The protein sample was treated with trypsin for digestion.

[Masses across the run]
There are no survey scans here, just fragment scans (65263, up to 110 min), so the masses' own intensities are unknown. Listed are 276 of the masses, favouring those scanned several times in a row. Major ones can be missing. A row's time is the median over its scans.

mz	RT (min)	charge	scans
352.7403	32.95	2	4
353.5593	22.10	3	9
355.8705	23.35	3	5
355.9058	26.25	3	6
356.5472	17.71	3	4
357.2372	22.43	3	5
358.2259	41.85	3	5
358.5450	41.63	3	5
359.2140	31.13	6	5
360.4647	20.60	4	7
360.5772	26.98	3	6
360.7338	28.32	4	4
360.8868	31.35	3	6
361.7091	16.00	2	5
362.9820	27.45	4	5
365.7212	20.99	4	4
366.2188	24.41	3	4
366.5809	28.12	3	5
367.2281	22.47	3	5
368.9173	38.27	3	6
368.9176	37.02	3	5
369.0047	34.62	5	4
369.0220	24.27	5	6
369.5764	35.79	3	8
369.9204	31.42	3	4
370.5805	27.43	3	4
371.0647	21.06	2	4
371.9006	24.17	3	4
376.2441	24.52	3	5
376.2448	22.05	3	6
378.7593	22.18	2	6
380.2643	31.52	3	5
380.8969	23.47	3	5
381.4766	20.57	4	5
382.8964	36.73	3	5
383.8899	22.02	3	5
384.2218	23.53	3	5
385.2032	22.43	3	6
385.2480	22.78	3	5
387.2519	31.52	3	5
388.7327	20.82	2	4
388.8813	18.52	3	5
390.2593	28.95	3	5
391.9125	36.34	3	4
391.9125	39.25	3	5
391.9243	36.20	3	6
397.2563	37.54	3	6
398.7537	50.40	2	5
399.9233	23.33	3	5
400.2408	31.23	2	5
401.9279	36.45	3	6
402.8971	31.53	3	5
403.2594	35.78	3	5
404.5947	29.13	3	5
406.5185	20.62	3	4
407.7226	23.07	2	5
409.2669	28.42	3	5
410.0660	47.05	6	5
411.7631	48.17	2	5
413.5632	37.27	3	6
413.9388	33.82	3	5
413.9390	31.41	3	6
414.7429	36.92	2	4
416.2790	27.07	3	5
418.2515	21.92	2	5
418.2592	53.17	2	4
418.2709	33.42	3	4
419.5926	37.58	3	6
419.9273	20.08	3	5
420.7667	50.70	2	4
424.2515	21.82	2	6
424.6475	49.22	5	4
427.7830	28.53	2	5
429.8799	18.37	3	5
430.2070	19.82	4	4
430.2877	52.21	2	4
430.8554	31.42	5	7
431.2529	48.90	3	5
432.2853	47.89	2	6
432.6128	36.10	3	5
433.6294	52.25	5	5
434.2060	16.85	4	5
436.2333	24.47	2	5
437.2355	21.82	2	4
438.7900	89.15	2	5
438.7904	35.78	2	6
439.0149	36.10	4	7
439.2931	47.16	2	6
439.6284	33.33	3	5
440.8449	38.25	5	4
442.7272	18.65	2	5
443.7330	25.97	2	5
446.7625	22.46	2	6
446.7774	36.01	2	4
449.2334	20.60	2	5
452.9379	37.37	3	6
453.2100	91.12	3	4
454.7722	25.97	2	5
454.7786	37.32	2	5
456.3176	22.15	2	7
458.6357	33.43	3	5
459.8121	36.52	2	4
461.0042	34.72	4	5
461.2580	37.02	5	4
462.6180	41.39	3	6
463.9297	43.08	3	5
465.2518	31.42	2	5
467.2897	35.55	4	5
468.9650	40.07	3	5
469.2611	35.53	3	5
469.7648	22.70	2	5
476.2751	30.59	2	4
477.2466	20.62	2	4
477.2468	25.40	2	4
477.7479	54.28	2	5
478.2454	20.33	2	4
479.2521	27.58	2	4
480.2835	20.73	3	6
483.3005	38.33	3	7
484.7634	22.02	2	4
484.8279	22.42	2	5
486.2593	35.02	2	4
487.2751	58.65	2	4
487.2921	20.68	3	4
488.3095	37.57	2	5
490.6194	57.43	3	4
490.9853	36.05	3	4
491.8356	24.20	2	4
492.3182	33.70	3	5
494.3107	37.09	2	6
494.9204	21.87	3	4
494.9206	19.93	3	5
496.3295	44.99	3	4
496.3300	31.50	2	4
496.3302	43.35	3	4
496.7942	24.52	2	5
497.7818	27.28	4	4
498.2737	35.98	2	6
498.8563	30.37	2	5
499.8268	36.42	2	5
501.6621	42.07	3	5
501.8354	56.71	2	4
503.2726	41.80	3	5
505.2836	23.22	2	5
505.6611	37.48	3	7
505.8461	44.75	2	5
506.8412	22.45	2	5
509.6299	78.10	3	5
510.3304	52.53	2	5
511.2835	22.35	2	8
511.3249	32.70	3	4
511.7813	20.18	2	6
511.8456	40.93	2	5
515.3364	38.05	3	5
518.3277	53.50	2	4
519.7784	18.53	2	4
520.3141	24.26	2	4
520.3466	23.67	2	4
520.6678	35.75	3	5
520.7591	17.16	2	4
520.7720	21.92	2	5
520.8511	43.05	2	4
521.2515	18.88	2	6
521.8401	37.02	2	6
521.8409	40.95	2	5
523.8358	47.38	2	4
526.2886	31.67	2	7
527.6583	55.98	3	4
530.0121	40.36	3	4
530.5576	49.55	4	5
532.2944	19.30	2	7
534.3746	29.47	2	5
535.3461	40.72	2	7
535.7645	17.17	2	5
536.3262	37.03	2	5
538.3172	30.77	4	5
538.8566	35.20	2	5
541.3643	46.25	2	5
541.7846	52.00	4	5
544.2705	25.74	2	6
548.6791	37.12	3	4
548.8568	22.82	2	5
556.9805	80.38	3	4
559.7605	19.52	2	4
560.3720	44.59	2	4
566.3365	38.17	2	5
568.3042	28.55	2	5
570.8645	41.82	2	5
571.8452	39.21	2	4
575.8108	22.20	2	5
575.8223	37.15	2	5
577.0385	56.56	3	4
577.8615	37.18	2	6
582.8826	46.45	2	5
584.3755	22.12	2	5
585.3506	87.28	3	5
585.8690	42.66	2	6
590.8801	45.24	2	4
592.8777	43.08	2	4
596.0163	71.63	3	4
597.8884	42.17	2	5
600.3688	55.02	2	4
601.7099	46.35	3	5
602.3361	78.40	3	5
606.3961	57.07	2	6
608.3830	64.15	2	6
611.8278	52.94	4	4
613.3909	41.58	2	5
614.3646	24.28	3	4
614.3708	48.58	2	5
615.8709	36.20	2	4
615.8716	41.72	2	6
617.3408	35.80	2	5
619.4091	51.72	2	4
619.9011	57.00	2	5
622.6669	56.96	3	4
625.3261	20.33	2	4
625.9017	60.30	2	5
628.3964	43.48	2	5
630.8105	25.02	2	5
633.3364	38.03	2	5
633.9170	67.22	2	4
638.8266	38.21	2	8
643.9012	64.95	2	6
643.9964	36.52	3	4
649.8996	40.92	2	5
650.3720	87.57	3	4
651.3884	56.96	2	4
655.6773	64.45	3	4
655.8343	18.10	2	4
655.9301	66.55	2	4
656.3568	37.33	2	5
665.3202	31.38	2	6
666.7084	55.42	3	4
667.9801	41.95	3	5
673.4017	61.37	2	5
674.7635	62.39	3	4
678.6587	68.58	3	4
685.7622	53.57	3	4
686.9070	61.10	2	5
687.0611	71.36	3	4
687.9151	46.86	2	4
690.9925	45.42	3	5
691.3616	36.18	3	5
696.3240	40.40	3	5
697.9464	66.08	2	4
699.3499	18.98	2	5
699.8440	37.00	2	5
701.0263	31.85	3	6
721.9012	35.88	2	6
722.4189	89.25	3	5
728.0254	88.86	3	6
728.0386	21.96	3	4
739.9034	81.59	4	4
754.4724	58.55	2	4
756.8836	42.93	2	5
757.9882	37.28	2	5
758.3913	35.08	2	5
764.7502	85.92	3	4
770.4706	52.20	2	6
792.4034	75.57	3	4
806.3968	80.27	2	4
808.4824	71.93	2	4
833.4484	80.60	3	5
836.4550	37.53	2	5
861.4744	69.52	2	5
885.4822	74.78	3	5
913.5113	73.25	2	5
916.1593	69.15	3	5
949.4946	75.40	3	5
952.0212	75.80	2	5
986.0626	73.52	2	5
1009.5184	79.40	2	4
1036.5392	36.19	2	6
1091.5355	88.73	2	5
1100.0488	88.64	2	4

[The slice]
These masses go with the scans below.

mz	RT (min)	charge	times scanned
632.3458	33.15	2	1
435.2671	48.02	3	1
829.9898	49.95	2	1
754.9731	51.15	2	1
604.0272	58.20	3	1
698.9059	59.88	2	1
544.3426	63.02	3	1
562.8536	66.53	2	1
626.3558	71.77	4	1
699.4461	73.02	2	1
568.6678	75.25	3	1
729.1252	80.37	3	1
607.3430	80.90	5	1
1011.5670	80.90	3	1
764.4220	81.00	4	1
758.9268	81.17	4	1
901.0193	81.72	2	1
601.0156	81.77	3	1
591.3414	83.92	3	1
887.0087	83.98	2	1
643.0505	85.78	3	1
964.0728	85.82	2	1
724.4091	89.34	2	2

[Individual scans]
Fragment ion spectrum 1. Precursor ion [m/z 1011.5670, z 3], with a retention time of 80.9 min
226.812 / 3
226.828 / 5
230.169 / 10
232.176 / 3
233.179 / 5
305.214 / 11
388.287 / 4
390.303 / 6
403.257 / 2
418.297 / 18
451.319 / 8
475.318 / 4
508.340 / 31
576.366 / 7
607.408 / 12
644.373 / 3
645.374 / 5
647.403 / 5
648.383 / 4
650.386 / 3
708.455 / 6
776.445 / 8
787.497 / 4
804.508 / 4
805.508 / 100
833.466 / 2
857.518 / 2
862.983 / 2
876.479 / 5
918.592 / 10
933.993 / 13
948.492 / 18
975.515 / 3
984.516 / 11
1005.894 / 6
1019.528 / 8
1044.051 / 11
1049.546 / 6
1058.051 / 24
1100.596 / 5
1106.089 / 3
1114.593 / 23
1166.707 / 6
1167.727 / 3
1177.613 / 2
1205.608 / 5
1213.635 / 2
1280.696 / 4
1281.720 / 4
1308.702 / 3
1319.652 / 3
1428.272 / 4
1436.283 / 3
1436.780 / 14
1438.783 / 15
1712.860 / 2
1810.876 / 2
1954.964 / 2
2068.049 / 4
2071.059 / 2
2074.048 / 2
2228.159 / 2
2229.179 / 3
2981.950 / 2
Putative IDs:
* [+304.2071]-LGTAEGDAWNK[+304.2071]DTFIPTVGK[+304.2071] - 99%
Fragment ions: 305.214: whole tag | 390.303: a1 | 403.257: y5^2 | 418.297: b1 | 451.319: y1 | 475.318: b2 | 508.340: y2 | 576.366: b3 | 607.408: y3 | 647.403: b4 | 708.455: y4 | 776.445: b5 | 787.497: y5-H2O | 805.508: y5 | 833.466: b6 | 857.518: y10^2 | 876.479: b11^2 | 918.592: y6 | 933.993: b12^2 | 948.492: b7 | 975.515: b13-H2O^2 | 984.516: b13^2 | 1005.894: precursor-NH3^3 | 1019.528: b8 | 1049.546: b14-NH3^2 | 1058.051: b14^2 | 1106.089: b15-NH3^2 | 1114.593: b15^2 | 1166.707: y8 | 1177.613: a9 | 1205.608: b9 | 1213.635: b17^2 | 1319.652: b10 | 2228.159: b15 | 2229.179: b15 13C

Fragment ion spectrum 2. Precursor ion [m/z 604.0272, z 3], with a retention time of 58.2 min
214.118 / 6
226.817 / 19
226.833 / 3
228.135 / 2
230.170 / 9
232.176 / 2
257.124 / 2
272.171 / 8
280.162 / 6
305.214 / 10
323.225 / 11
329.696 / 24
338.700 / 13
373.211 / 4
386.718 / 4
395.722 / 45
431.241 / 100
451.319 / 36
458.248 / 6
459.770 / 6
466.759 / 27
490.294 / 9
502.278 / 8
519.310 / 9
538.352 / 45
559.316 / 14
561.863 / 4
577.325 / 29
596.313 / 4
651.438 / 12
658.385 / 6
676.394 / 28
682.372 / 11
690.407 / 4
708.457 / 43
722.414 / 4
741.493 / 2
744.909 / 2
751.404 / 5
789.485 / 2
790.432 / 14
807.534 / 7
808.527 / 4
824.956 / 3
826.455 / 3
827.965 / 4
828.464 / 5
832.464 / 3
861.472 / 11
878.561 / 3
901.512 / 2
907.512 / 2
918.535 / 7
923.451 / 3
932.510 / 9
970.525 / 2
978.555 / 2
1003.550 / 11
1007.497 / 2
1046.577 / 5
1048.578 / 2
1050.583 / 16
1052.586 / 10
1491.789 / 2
Putative IDs:
* [+304.2071]-NASVNAAAVGLSK[+304.2071] - 99%
Fragment ions: 214.118: int. AAA | 228.135: int. AVG | 257.124: int. NAA | 305.214: whole tag | 451.319: y1 | 490.294: b2 | 538.352: y2 | 559.316: b3-H2O | 577.325: b3 | 651.438: y3 | 658.385: b4-H2O | 676.394: b4 | 708.457: y4 | 790.432: b5 | 861.472: b6 | 878.561: y6 | 932.510: b7 | 1003.550: b8

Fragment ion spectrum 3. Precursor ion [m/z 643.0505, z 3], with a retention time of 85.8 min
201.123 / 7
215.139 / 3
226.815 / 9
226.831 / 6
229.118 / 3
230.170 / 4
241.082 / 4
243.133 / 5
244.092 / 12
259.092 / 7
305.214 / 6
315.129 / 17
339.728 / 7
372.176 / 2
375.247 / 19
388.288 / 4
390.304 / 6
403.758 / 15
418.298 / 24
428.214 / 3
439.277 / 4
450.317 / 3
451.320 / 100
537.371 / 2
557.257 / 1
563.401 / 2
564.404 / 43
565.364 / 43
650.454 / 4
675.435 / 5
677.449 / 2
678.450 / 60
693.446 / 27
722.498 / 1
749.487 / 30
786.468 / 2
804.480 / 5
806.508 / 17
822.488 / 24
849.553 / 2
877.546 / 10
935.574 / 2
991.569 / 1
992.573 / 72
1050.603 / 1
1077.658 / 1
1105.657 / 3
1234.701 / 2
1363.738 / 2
Putative IDs:
* [+304.2071]-IFIAGADIEEIK[+304.2071] - 99%
Fragment ions: 201.123: int. DI-CO | 215.139: int. IE-CO | 229.118: int. DI | 241.082: int. EE-H2O | 243.133: int. IE | 244.092: int. GAD | 259.092: int. EE | 305.214: whole tag | 315.129: int. AGAD | 372.176: int. IEE | 390.304: a1 | 418.298: b1 | 451.320: y1 | 537.371: a2 | 564.404: y2 | 565.364: b2 | 650.454: a3 | 675.435: y3-H2O | 678.450: b3 | 693.446: y3 | 749.487: b4 | 804.480: y4-H2O | 806.508: b5 | 822.488: y4 | 849.553: a6 | 877.546: b6 | 935.574: y5 | 992.573: b7 | 1050.603: y6 | 1077.658: a8 | 1105.657: b8 | 1234.701: b9 | 1363.738: b10

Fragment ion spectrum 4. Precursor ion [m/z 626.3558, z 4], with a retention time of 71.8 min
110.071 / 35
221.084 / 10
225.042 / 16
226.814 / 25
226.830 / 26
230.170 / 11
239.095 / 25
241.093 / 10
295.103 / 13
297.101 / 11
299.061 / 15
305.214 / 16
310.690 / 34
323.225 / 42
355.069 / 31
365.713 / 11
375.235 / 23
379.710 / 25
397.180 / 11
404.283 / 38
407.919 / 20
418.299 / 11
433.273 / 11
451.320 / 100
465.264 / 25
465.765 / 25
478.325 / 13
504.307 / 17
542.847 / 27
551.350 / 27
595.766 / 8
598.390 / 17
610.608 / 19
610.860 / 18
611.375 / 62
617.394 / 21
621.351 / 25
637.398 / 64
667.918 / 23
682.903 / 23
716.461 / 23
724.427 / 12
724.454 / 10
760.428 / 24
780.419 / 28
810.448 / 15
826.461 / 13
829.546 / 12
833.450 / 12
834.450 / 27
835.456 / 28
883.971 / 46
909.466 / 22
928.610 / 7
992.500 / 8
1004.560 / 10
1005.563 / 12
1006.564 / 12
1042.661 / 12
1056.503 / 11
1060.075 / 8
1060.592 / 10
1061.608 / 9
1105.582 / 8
Putative IDs:
* [+304.2071]-QALVLVNHGGATADDVWK[+304.2071] - 99%
Fragment ions: 110.071: imm H | 305.214: whole tag | 310.690: y2-NH3^2 | 433.273: b1 | 451.320: y1 | 504.307: b2 | 617.394: b3 | 637.398: y2 | 682.903: b11^2 | 716.461: b4 | 724.427: b12-H2O^2 | 760.428: b13-NH3^2 | 826.461: b14^2 | 829.546: b5 | 883.971: b15^2 | 928.610: b6 | 1042.661: b7

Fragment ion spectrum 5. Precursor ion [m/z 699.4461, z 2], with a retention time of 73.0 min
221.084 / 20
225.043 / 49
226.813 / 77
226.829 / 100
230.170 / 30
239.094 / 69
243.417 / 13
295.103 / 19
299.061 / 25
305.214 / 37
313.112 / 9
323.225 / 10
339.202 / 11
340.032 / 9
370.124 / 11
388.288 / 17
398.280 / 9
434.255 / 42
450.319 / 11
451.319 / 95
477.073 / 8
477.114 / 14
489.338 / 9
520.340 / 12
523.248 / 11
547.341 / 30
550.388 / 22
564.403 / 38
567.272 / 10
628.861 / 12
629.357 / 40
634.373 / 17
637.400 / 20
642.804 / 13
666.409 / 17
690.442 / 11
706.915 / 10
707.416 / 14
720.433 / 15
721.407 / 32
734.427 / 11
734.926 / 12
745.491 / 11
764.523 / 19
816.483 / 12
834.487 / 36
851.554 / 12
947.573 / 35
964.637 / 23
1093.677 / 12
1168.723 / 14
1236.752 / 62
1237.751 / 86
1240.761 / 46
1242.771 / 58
Putative IDs:
* [+304.2071]-ELSSILK[+304.2071] - 65%
* [+304.2071]-ELSSLIK[+304.2071] - 25%
The sequence fits with Ile and with Leu.
Fragment ions, assuming the first: 305.214: whole tag | 434.255: b1 | 451.319: y1 | 547.341: b2 | 564.403: y2 | 634.373: b3 | 690.442: precursor-H2O^2 | 721.407: b4 | 764.523: y4 | 816.483: b5-H2O | 834.487: b5 | 851.554: y5 | 947.573: b6 | 964.637: y6

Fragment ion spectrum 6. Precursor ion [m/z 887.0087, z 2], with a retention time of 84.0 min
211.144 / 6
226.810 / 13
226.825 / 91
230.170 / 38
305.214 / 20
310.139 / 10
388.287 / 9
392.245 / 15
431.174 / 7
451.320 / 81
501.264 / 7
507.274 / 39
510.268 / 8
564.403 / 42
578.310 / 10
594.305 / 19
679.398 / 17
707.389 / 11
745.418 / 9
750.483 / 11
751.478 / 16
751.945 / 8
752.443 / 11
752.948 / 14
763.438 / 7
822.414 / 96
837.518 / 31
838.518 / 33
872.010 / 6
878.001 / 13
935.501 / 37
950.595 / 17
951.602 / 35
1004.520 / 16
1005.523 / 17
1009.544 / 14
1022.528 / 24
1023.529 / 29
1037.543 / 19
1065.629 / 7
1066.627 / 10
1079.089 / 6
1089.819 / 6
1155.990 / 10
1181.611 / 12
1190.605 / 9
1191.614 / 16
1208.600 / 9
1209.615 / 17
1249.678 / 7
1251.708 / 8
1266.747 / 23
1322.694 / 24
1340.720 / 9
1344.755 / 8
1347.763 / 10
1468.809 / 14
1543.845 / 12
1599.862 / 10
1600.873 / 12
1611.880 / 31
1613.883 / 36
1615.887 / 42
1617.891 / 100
Putative IDs:
* [+304.2071]-SDSLDISWLK[+304.2071] at M+1 - 99%
Fragment ions: 305.214: whole tag | 392.245: b1 | 431.174: int. DSLD | 451.320: y1 | 507.274: b2 | 564.403: y2 | 594.305: b3 | 679.398: a4 | 707.389: b4 | 750.483: y3 | 822.414: b5 | 837.518: y4 | 838.518: y4 13C | 878.001: precursor-NH3^2 | 935.501: b6 | 950.595: y5 | 951.602: y5 13C | 1004.520: b7-H2O | 1005.523: b7-H2O 13C | 1022.528: b7 | 1023.529: b7 13C | 1065.629: y6 | 1066.627: y6 13C | 1190.605: b8-H2O | 1191.614: b8-H2O 13C | 1208.600: b8

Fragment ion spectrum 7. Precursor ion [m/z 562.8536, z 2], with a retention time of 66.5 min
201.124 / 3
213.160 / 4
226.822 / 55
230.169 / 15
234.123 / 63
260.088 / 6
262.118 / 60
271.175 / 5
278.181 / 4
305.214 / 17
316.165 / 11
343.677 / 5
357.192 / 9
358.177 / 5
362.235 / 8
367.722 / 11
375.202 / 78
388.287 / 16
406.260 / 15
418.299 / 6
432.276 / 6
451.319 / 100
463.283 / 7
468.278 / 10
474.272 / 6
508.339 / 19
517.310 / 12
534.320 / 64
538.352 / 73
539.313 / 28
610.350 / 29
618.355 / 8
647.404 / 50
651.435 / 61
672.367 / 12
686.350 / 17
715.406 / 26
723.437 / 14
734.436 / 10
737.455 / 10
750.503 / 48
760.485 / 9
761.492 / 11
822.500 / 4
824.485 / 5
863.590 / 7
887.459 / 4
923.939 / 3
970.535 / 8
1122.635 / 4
Putative IDs:
* NFIVLSK[+304.2071] - 98%
Fragment ions: 201.124: int. LS | 213.160: int. IV | 234.123: a2 | 262.118: b2 | 305.214: whole tag | 357.192: b3-H2O | 358.177: b3-NH3 | 375.202: b3 | 451.319: y1 | 474.272: b4 | 538.352: y2 | 651.435: y3 | 750.503: y4 | 863.590: y5

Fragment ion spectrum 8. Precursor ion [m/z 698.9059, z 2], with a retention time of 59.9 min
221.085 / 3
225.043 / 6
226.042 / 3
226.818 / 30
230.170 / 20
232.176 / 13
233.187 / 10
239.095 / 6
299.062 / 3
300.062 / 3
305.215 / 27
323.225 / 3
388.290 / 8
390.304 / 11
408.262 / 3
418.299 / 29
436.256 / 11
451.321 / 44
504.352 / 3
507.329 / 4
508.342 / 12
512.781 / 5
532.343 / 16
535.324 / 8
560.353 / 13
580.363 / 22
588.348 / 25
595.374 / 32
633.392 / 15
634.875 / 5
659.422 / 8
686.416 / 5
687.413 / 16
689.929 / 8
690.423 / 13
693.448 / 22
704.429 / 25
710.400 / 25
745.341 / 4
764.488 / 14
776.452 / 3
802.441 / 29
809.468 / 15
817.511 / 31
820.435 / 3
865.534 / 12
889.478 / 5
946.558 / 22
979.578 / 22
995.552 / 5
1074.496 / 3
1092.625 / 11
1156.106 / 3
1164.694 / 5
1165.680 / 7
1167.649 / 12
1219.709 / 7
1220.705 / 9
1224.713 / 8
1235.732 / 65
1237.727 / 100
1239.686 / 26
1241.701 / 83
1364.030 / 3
Putative IDs:
* [+304.2071]-PWVDSGK[+304.2071] - 99%
Fragment ions: 305.215: whole tag | 451.321: y1 | 508.342: y2 | 560.353: a2 | 588.348: b2 | 595.374: y3 | 659.422: a3 | 687.413: b3 | 710.400: y4 | 802.441: b4 | 809.468: y5 | 889.478: b5 | 995.552: y6

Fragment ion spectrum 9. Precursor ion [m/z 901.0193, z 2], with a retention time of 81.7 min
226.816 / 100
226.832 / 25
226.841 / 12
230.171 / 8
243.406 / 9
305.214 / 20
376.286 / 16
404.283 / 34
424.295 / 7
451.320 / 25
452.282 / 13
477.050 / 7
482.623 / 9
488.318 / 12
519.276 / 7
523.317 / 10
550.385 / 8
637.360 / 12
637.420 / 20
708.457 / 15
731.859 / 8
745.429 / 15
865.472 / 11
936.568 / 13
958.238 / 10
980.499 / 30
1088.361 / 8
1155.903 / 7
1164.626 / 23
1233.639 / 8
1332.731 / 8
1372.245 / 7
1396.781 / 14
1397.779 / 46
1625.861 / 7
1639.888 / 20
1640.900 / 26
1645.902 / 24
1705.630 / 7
Putative IDs:
* [+304.2071]-FANLDDLASVK[+304.2071] - 99%
Fragment ions: 305.214: whole tag | 451.320: y1 | 452.282: b1 | 523.317: b2 | 550.385: y2 | 637.360: b3 | 637.420: y3 | 708.457: y4 | 865.472: b5 | 936.568: y6 | 980.499: b6 | 1164.626: b8 | 1233.639: b9-H2O

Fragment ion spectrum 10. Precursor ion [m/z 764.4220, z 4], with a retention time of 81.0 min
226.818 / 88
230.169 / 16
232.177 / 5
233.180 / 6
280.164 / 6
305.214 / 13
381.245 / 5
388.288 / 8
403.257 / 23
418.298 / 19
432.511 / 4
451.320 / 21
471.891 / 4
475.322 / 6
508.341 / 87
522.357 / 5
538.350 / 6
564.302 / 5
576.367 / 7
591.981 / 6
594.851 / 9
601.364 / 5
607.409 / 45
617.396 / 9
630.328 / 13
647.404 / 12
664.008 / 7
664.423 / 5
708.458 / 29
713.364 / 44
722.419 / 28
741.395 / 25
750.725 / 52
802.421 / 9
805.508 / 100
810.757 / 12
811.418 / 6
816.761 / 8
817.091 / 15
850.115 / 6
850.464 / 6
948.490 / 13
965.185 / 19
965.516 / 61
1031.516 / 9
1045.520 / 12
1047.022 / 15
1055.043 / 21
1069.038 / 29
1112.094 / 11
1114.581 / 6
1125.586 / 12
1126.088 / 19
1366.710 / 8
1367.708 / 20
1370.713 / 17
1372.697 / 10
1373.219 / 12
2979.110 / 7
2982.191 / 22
Compared with scan 1, the neutral mass is about 21.98 Da heavier. Recurring here: scan 1's b4, b7, y1, y2, y3, y4, y5 and y5^2. Moved by the same mass, divided by the ion's charge: that scan's b14^2 to 1069.038, b15^2 to 1125.586.
Putative IDs:
* [+304.2071]-LGTAEGDAWNK[+304.2071]DTFIPTVGK[+304.2071] plus a sodium ion in place of a proton (+21.982 Da), site not determined - 90%
Fragment ions: 305.214: whole tag | 403.257: y5^2 | 418.298: b1 | 451.320: y1 | 475.322: b2 | 508.341: y2 | 576.367: b3 | 607.409: y3 | 647.404: b4 | 708.458: y4 | 805.508: y5 | 948.490: b7 | 1069.038: b14^2 | 1125.586: b15^2 | 1126.088: b15^2 13C

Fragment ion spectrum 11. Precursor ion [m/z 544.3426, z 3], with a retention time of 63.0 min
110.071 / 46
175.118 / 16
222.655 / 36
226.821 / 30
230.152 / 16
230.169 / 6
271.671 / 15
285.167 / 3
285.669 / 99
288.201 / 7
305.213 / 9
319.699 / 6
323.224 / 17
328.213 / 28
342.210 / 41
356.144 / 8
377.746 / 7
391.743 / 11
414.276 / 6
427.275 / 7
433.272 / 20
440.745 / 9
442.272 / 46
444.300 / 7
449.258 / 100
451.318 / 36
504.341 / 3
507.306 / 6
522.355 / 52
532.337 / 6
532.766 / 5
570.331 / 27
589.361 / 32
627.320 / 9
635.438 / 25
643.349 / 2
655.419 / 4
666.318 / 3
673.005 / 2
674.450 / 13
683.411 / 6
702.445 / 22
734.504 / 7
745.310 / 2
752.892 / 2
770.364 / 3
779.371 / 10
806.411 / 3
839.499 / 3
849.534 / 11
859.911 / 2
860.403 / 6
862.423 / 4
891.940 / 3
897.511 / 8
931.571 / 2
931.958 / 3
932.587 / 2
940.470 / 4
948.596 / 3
Putative IDs:
* [+304.2071]-HQIVDVLAK[+304.2071] - 99%
Fragment ions: 110.071: imm H | 285.669: b2^2 | 305.213: whole tag | 342.210: b3^2 | 391.743: b4^2 | 414.276: a1 | 440.745: b5-NH3^2 | 442.272: b1 | 449.258: b5^2 | 451.318: y1 | 504.341: y2-H2O | 522.355: y2 | 570.331: b2 | 635.438: y3 | 655.419: a3 | 683.411: b3 | 734.504: y4 | 849.534: y5 | 897.511: b5 | 931.571: y6-NH3 | 948.596: y6

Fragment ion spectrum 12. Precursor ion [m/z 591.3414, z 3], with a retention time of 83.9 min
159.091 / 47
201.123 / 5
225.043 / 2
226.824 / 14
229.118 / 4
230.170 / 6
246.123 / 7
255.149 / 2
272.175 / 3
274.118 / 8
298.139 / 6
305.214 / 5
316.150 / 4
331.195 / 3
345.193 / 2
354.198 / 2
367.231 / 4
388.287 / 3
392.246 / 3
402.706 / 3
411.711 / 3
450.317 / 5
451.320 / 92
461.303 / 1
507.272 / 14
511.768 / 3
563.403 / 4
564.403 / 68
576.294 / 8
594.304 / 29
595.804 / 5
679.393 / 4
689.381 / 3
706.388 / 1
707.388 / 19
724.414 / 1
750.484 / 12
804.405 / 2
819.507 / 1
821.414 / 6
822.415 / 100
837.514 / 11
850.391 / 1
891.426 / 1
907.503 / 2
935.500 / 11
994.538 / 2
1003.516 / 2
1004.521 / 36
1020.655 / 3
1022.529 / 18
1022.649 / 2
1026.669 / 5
Putative IDs:
* [+304.2071]-SDSLDISWLK[+304.2071] - 99%
Fragment ions: 159.091: imm W | 201.123: int. SL | 229.118: int. LD | 246.123: int. SW-CO | 274.118: int. SW | 298.139: int. DSL-H2O | 305.214: whole tag | 316.150: int. DSL | 367.231: y3-NH3^2 | 392.246: b1 | 451.320: y1 | 507.272: b2 | 564.403: y2 | 576.294: b3-H2O | 594.304: b3 | 679.393: a4 | 689.381: b4-H2O | 707.388: b4 | 750.484: y3 | 804.405: b5-H2O | 819.507: y4-H2O | 822.415: b5 | 837.514: y4 | 907.503: a6 | 935.500: b6 | 994.538: a7 | 1004.521: b7-H2O | 1022.529: b7

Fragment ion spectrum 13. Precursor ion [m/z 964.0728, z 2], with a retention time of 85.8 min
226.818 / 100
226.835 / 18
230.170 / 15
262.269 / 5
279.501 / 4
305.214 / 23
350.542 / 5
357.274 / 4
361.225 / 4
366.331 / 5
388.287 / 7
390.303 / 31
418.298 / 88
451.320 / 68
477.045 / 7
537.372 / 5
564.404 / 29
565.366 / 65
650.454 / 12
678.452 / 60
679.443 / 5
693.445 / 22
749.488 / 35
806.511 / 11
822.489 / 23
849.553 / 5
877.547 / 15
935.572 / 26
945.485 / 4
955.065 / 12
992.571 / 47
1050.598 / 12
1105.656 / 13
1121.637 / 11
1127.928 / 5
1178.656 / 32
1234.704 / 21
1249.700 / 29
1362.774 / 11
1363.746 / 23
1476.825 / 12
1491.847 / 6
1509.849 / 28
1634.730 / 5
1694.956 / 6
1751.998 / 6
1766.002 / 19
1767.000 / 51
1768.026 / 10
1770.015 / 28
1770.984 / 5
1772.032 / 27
Same neutral mass as scan 3, at another charge and at about the same time. Recurring here: scan 3's b9, b10, y1, y2, y3, y4, y5 and y6.
Putative IDs:
* [+304.2071]-IFIAGADIEEIK[+304.2071] - 99%
Fragment ions: 305.214: whole tag | 390.303: a1 | 418.298: b1 | 451.320: y1 | 537.372: a2 | 564.404: y2 | 565.366: b2 | 650.454: a3 | 678.452: b3 | 693.445: y3 | 749.488: b4 | 806.511: b5 | 822.489: y4 | 849.553: a6 | 877.547: b6 | 935.572: y5 | 955.065: precursor-H2O^2 | 992.571: b7 | 1050.598: y6 | 1105.656: b8 | 1121.637: y7 | 1178.656: y8 | 1234.704: b9 | 1249.700: y9 | 1362.774: y10 | 1363.746: b10 | 1476.825: b11 | 1491.847: y11-H2O | 1509.849: y11

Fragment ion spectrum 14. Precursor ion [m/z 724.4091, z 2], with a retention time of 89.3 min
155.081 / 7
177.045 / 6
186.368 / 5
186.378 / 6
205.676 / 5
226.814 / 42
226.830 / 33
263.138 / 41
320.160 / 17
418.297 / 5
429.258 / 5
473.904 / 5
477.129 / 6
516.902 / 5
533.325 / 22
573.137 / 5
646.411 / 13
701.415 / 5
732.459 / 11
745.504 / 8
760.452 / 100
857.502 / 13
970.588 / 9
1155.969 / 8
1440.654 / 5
Putative IDs:
* [+304.2071]-LDLNPIGTGPF - 99%
Fragment ions: 155.081: int. GP | 263.138: y2 | 320.160: y3 | 418.297: b1 | 533.325: b2 | 646.411: b3 | 732.459: a4 | 760.452: b4 | 857.502: b5 | 970.588: b6

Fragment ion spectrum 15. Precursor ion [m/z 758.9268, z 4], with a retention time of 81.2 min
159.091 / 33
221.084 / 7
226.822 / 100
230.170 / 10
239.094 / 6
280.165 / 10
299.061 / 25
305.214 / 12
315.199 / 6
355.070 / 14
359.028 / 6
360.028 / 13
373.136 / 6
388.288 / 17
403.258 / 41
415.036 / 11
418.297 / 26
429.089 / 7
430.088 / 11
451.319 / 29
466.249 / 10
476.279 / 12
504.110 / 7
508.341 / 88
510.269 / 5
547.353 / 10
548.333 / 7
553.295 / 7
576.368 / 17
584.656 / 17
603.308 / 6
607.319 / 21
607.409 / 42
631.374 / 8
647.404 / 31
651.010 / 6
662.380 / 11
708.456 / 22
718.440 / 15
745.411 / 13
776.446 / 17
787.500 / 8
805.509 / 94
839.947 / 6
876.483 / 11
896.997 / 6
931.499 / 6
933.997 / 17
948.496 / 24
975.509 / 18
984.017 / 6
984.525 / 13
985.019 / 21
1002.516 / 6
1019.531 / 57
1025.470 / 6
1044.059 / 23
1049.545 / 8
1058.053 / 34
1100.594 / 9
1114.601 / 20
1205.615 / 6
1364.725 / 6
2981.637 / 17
The same neutral mass as scan 1, at another charge and at about the same time. Shared peaks include scan 1's b14^2, b15^2, y1, y2, y3, y4, y5 and y5^2.
Putative IDs:
* [+304.2071]-LGTAEGDAWNK[+304.2071]DTFIPTVGK[+304.2071] - 99%
Fragment ions: 159.091: imm W | 305.214: whole tag | 373.136: int. AEGD | 403.258: y5^2 | 418.297: b1 | 451.319: y1 | 508.341: y2 | 547.353: int. NK[+304.2071] | 548.333: int. K[+304.2071]D | 576.368: b3 | 607.409: y3 | 647.404: b4 | 662.380: int. NK[+304.2071]D | 708.456: y4 | 776.446: b5 | 787.500: y5-H2O | 805.509: y5 | 876.483: b11^2 | 933.997: b12^2 | 948.496: b7 | 975.509: b13-H2O^2 | 984.525: b13^2 | 985.019: b13^2 13C | 1019.531: b8 | 1049.545: b14-NH3^2 | 1058.053: b14^2 | 1114.601: b15^2 | 1205.615: b9

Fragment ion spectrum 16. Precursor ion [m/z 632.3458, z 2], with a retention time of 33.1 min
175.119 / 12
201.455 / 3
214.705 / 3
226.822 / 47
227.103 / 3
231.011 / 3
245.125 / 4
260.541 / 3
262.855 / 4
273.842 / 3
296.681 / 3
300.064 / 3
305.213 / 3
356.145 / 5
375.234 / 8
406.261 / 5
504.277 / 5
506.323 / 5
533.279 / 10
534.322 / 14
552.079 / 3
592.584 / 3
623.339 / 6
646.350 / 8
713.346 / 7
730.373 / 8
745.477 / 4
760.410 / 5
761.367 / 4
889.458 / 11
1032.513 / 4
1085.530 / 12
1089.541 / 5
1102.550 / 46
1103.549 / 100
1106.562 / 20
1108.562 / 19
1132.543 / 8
Putative IDs:
* [+304.2071]-TQPEEISR - 99%
Fragment ions: 175.119: y1 | 245.125: y2-NH3 | 305.213: whole tag | 356.145: int. PEE | 375.234: y3 | 406.261: b1 | 504.277: y4 | 506.323: a2 | 534.322: b2 | 623.339: precursor-H2O^2 | 713.346: y6-NH3 | 730.373: y6 | 760.410: b4 | 889.458: b5

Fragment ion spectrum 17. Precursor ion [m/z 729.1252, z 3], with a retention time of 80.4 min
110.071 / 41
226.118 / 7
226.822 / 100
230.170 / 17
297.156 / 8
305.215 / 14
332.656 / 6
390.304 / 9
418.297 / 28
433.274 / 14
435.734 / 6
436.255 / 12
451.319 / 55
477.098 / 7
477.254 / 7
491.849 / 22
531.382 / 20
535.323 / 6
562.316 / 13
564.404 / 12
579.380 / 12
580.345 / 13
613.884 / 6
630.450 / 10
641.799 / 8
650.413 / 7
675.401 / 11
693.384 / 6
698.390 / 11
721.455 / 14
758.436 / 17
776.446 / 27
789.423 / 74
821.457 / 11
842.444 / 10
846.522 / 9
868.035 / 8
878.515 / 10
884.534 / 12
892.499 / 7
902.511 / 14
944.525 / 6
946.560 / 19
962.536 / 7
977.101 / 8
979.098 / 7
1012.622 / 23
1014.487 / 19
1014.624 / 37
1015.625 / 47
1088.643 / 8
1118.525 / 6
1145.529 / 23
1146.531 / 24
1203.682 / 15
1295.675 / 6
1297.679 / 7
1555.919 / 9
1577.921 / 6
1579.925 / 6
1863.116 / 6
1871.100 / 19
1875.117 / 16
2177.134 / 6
Putative IDs:
* [+304.2071]-IIVSELEDVK[+304.2071]K[+304.2071] - 99%
Fragment ions: 305.215: whole tag | 390.304: a1 | 418.297: b1 | 451.319: y1 | 491.849: y3^2 | 531.382: b2 | 613.884: y5^2 | 630.450: b3 | 776.446: int. EDVK[+304.2071] | 846.522: b5 | 868.035: b10^2 | 884.534: y10^2 | 1088.643: b7 | 1203.682: b8 | 1555.919: y8

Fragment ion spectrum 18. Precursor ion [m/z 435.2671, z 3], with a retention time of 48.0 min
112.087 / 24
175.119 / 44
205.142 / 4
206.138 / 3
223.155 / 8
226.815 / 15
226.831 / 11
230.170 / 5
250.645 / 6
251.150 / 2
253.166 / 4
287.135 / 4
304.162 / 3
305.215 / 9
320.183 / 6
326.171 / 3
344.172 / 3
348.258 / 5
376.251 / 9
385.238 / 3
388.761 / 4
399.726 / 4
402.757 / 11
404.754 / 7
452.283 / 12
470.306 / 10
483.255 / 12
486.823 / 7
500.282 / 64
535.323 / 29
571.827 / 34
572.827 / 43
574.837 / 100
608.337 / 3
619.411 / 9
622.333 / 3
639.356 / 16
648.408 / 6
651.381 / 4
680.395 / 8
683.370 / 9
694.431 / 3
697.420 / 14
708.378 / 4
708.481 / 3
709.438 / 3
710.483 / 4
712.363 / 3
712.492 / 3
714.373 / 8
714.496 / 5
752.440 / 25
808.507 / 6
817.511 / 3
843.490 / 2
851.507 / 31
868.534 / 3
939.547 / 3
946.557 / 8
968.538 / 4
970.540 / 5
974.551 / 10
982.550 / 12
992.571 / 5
Putative IDs:
* [+304.2071]-MVIRPVER - 99%
Fragment ions: 112.087: imm R-NH3 | 175.119: y1 | 250.645: y4^2 | 287.135: y2-NH3 | 304.162: y2 | 305.215: whole tag | 320.183: y5-NH3^2 | 326.171: int. PVE | 385.238: y6^2 | 402.757: b4^2 | 483.255: y4-NH3 | 500.282: y4 | 535.323: b2 | 639.356: y5-NH3 | 648.408: b3 | 752.440: y6-NH3 | 851.507: y7-NH3 | 868.534: y7

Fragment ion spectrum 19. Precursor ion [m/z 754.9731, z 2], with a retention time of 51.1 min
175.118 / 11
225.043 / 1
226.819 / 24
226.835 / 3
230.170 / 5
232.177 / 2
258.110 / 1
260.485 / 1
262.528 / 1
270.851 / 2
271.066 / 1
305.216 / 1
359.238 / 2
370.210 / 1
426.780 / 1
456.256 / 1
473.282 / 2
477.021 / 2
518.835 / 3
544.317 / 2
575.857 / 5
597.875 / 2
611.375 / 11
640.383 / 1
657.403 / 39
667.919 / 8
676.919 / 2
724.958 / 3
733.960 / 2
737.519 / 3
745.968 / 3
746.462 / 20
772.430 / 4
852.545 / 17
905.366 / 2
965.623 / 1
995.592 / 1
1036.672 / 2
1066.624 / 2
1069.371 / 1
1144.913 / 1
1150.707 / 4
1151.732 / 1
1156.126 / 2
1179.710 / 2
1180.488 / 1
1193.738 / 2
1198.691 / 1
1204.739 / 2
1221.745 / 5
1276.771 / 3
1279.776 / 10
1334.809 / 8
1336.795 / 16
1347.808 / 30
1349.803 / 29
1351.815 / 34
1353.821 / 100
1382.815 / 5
Putative IDs:
* [+304.2071]-K[+304.2071]DLANAIR - 99%
Fragment ions: 175.118: y1 | 305.216: whole tag | 359.238: y3 | 370.210: int. LANA | 456.256: y4-NH3 | 473.282: y4 | 518.835: b4^2 | 544.317: y5 | 575.857: b5^2 | 611.375: b6^2 | 640.383: y6-NH3 | 657.403: y6 | 667.919: b7^2 | 737.519: b1 | 745.968: precursor-H2O^2 | 746.462: precursor-NH3^2 | 772.430: y7 | 852.545: b2 | 965.623: b3 | 1036.672: b4 | 1150.707: b5 | 1221.745: b6

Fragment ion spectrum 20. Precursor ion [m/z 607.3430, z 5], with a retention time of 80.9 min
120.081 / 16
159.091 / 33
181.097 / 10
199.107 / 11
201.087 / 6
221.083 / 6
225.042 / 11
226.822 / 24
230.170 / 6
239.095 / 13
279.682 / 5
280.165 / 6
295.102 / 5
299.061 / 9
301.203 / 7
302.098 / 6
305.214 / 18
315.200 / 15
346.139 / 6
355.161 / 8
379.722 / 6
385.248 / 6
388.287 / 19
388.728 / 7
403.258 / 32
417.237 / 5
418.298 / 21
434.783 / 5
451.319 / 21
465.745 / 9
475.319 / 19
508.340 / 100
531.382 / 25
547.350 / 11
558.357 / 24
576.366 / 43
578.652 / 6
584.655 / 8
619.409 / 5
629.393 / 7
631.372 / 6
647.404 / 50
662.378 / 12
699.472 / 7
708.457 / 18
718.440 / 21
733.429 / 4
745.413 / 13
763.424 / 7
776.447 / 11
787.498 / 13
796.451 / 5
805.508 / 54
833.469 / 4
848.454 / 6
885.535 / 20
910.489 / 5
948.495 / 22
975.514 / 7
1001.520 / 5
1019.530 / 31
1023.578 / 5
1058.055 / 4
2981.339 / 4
Same neutral mass as scan 15, at another charge and at about the same time. The peaks in common include scan 15's b7, b8, b14^2, y1, y2, y4, y5 and y5^2.
Putative IDs:
* [+304.2071]-LGTAEGDAWNK[+304.2071]DTFIPTVGK[+304.2071] - 99%
Fragment ions: 120.081: imm F | 159.091: imm W | 181.097: int. PT-H2O | 199.107: int. PT | 201.087: int. AE | 302.098: int. EGD | 305.214: whole tag | 403.258: y5^2 | 418.298: b1 | 451.319: y1 | 475.319: b2 | 508.340: y2 | 547.350: int. NK[+304.2071] | 558.357: b3-H2O | 576.366: b3 | 619.409: a4 | 629.393: b4-H2O | 647.404: b4 | 662.378: int. NK[+304.2071]D | 708.457: y4 | 733.429: int. WNK[+304.2071] | 763.424: int. NK[+304.2071]DT | 776.447: b5 | 787.498: y5-H2O | 796.451: int. K[+304.2071]DTF | 805.508: y5 | 833.469: b6 | 848.454: int. WNK[+304.2071]D | 948.495: b7 | 975.514: b13-H2O^2 | 1001.520: b8-H2O | 1019.530: b8 | 1058.055: b14^2

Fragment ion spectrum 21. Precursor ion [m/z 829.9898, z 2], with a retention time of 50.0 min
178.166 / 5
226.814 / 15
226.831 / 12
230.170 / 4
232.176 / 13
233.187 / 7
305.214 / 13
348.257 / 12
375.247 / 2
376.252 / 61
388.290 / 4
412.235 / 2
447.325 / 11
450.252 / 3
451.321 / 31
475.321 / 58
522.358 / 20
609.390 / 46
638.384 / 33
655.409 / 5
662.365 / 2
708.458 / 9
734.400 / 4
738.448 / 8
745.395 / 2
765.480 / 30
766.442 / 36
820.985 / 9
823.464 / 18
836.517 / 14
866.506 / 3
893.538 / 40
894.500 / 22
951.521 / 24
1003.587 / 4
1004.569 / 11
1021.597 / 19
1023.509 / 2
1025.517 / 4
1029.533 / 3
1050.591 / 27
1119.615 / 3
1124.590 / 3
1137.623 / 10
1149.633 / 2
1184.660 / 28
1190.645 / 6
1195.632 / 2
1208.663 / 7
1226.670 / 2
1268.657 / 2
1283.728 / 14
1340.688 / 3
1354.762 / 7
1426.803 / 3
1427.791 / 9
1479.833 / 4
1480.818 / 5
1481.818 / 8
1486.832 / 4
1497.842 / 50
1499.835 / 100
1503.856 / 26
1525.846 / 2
Putative IDs:
* [+304.2071]-AVYQGAGVSAK[+304.2071] - 99%
Fragment ions: 305.214: whole tag | 348.257: a1 | 376.252: b1 | 447.325: a2 | 451.321: y1 | 475.321: b2 | 522.358: y2 | 609.390: y3 | 638.384: b3 | 708.458: y4 | 738.448: a4 | 765.480: y5 | 766.442: b4 | 820.985: precursor-H2O^2 | 823.464: b5 | 836.517: y6 | 866.506: a6 | 893.538: y7 | 894.500: b6 | 951.521: b7 | 1003.587: y8-H2O | 1004.569: y8-NH3 | 1021.597: y8 | 1050.591: b8 | 1119.615: b9-H2O | 1137.623: b9 | 1184.660: y9 | 1190.645: b10-H2O | 1208.663: b10 | 1283.728: y10

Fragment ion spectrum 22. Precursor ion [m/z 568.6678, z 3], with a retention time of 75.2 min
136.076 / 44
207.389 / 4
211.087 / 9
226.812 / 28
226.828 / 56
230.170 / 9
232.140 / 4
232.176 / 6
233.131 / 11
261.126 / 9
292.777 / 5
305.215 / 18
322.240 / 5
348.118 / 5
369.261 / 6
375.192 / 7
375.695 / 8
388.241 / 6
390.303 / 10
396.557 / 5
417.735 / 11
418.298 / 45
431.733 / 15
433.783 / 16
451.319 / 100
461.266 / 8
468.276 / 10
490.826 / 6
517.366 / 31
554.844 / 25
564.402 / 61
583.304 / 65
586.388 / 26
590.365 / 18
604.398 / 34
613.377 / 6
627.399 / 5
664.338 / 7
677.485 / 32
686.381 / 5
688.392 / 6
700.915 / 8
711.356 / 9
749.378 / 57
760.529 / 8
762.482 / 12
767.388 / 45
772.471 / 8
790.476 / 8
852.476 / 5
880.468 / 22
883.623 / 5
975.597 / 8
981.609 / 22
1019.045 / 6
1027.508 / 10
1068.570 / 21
Putative IDs:
* [+304.2071]-YDPSLM[+15.9949]LIK[+304.2071] - 99%
Fragment ions: 136.076: imm Y | 233.131: int. LM[+15.9949]-CO | 261.126: int. LM[+15.9949] | 305.215: whole tag | 451.319: y1 | 468.276: b1 | 564.402: y2 | 583.304: b2 | 677.485: y3 | 749.378: b4-H2O | 767.388: b4 | 852.476: a5 | 880.468: b5 | 1027.508: b6

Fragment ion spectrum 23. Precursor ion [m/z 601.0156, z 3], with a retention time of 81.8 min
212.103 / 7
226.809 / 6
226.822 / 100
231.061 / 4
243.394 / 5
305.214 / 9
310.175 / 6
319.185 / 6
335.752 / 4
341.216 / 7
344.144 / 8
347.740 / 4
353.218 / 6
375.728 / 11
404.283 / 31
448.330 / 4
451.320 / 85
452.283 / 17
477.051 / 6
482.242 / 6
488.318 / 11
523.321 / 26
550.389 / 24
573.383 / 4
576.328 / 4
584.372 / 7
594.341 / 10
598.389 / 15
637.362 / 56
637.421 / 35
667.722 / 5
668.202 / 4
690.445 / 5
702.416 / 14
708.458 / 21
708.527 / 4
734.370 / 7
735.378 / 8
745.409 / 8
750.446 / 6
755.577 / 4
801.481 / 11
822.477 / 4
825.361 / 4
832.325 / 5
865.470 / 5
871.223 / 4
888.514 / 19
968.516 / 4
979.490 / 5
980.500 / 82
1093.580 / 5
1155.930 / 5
Same neutral mass as scan 9, at another charge and at about the same time. Recurring here: scan 9's b2, b3, b5, b6, y1, y2, y3 and y4.
Putative IDs:
* [+304.2071]-FANLDDLASVK[+304.2071] - 99%
Fragment ions: 231.061: int. DD | 305.214: whole tag | 344.144: int. LDD | 451.320: y1 | 452.283: b1 | 523.321: b2 | 550.389: y2 | 637.362: b3 | 637.421: y3 | 690.445: y4-H2O | 708.458: y4 | 750.446: b4 | 865.470: b5 | 980.500: b6 | 1093.580: b7

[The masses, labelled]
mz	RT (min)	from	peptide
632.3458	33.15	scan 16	[+304.2071]-TQPEEISR
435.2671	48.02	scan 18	[+304.2071]-MVIRPVER
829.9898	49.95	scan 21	[+304.2071]-AVYQGAGVSAK[+304.2071]
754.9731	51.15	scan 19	[+304.2071]-K[+304.2071]DLANAIR
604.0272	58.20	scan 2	[+304.2071]-NASVNAAAVGLSK[+304.2071]
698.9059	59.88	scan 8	[+304.2071]-PWVDSGK[+304.2071]
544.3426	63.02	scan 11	[+304.2071]-HQIVDVLAK[+304.2071]
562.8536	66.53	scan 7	NFIVLSK[+304.2071]
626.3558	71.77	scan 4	[+304.2071]-QALVLVNHGGATADDVWK[+304.2071]
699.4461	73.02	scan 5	[+304.2071]-ELSSILK[+304.2071] (I or L uncertain)
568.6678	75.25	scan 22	[+304.2071]-YDPSLM[+15.9949]LIK[+304.2071]
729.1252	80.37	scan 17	[+304.2071]-IIVSELEDVK[+304.2071]K[+304.2071]
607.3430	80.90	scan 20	[+304.2071]-LGTAEGDAWNK[+304.2071]DTFIPTVGK[+304.2071]
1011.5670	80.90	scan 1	[+304.2071]-LGTAEGDAWNK[+304.2071]DTFIPTVGK[+304.2071]
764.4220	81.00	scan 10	[+304.2071]-LGTAEGDAWNK[+304.2071]DTFIPTVGK[+304.2071] plus a sodium ion in place of a proton (+21.982 Da), site not determined
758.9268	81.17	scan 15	[+304.2071]-LGTAEGDAWNK[+304.2071]DTFIPTVGK[+304.2071]
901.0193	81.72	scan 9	[+304.2071]-FANLDDLASVK[+304.2071]
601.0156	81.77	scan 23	[+304.2071]-FANLDDLASVK[+304.2071]
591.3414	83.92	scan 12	[+304.2071]-SDSLDISWLK[+304.2071]
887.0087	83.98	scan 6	[+304.2071]-SDSLDISWLK[+304.2071] at M+1
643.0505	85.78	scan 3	[+304.2071]-IFIAGADIEEIK[+304.2071]
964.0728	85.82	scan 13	[+304.2071]-IFIAGADIEEIK[+304.2071]
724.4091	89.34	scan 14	[+304.2071]-LDLNPIGTGPF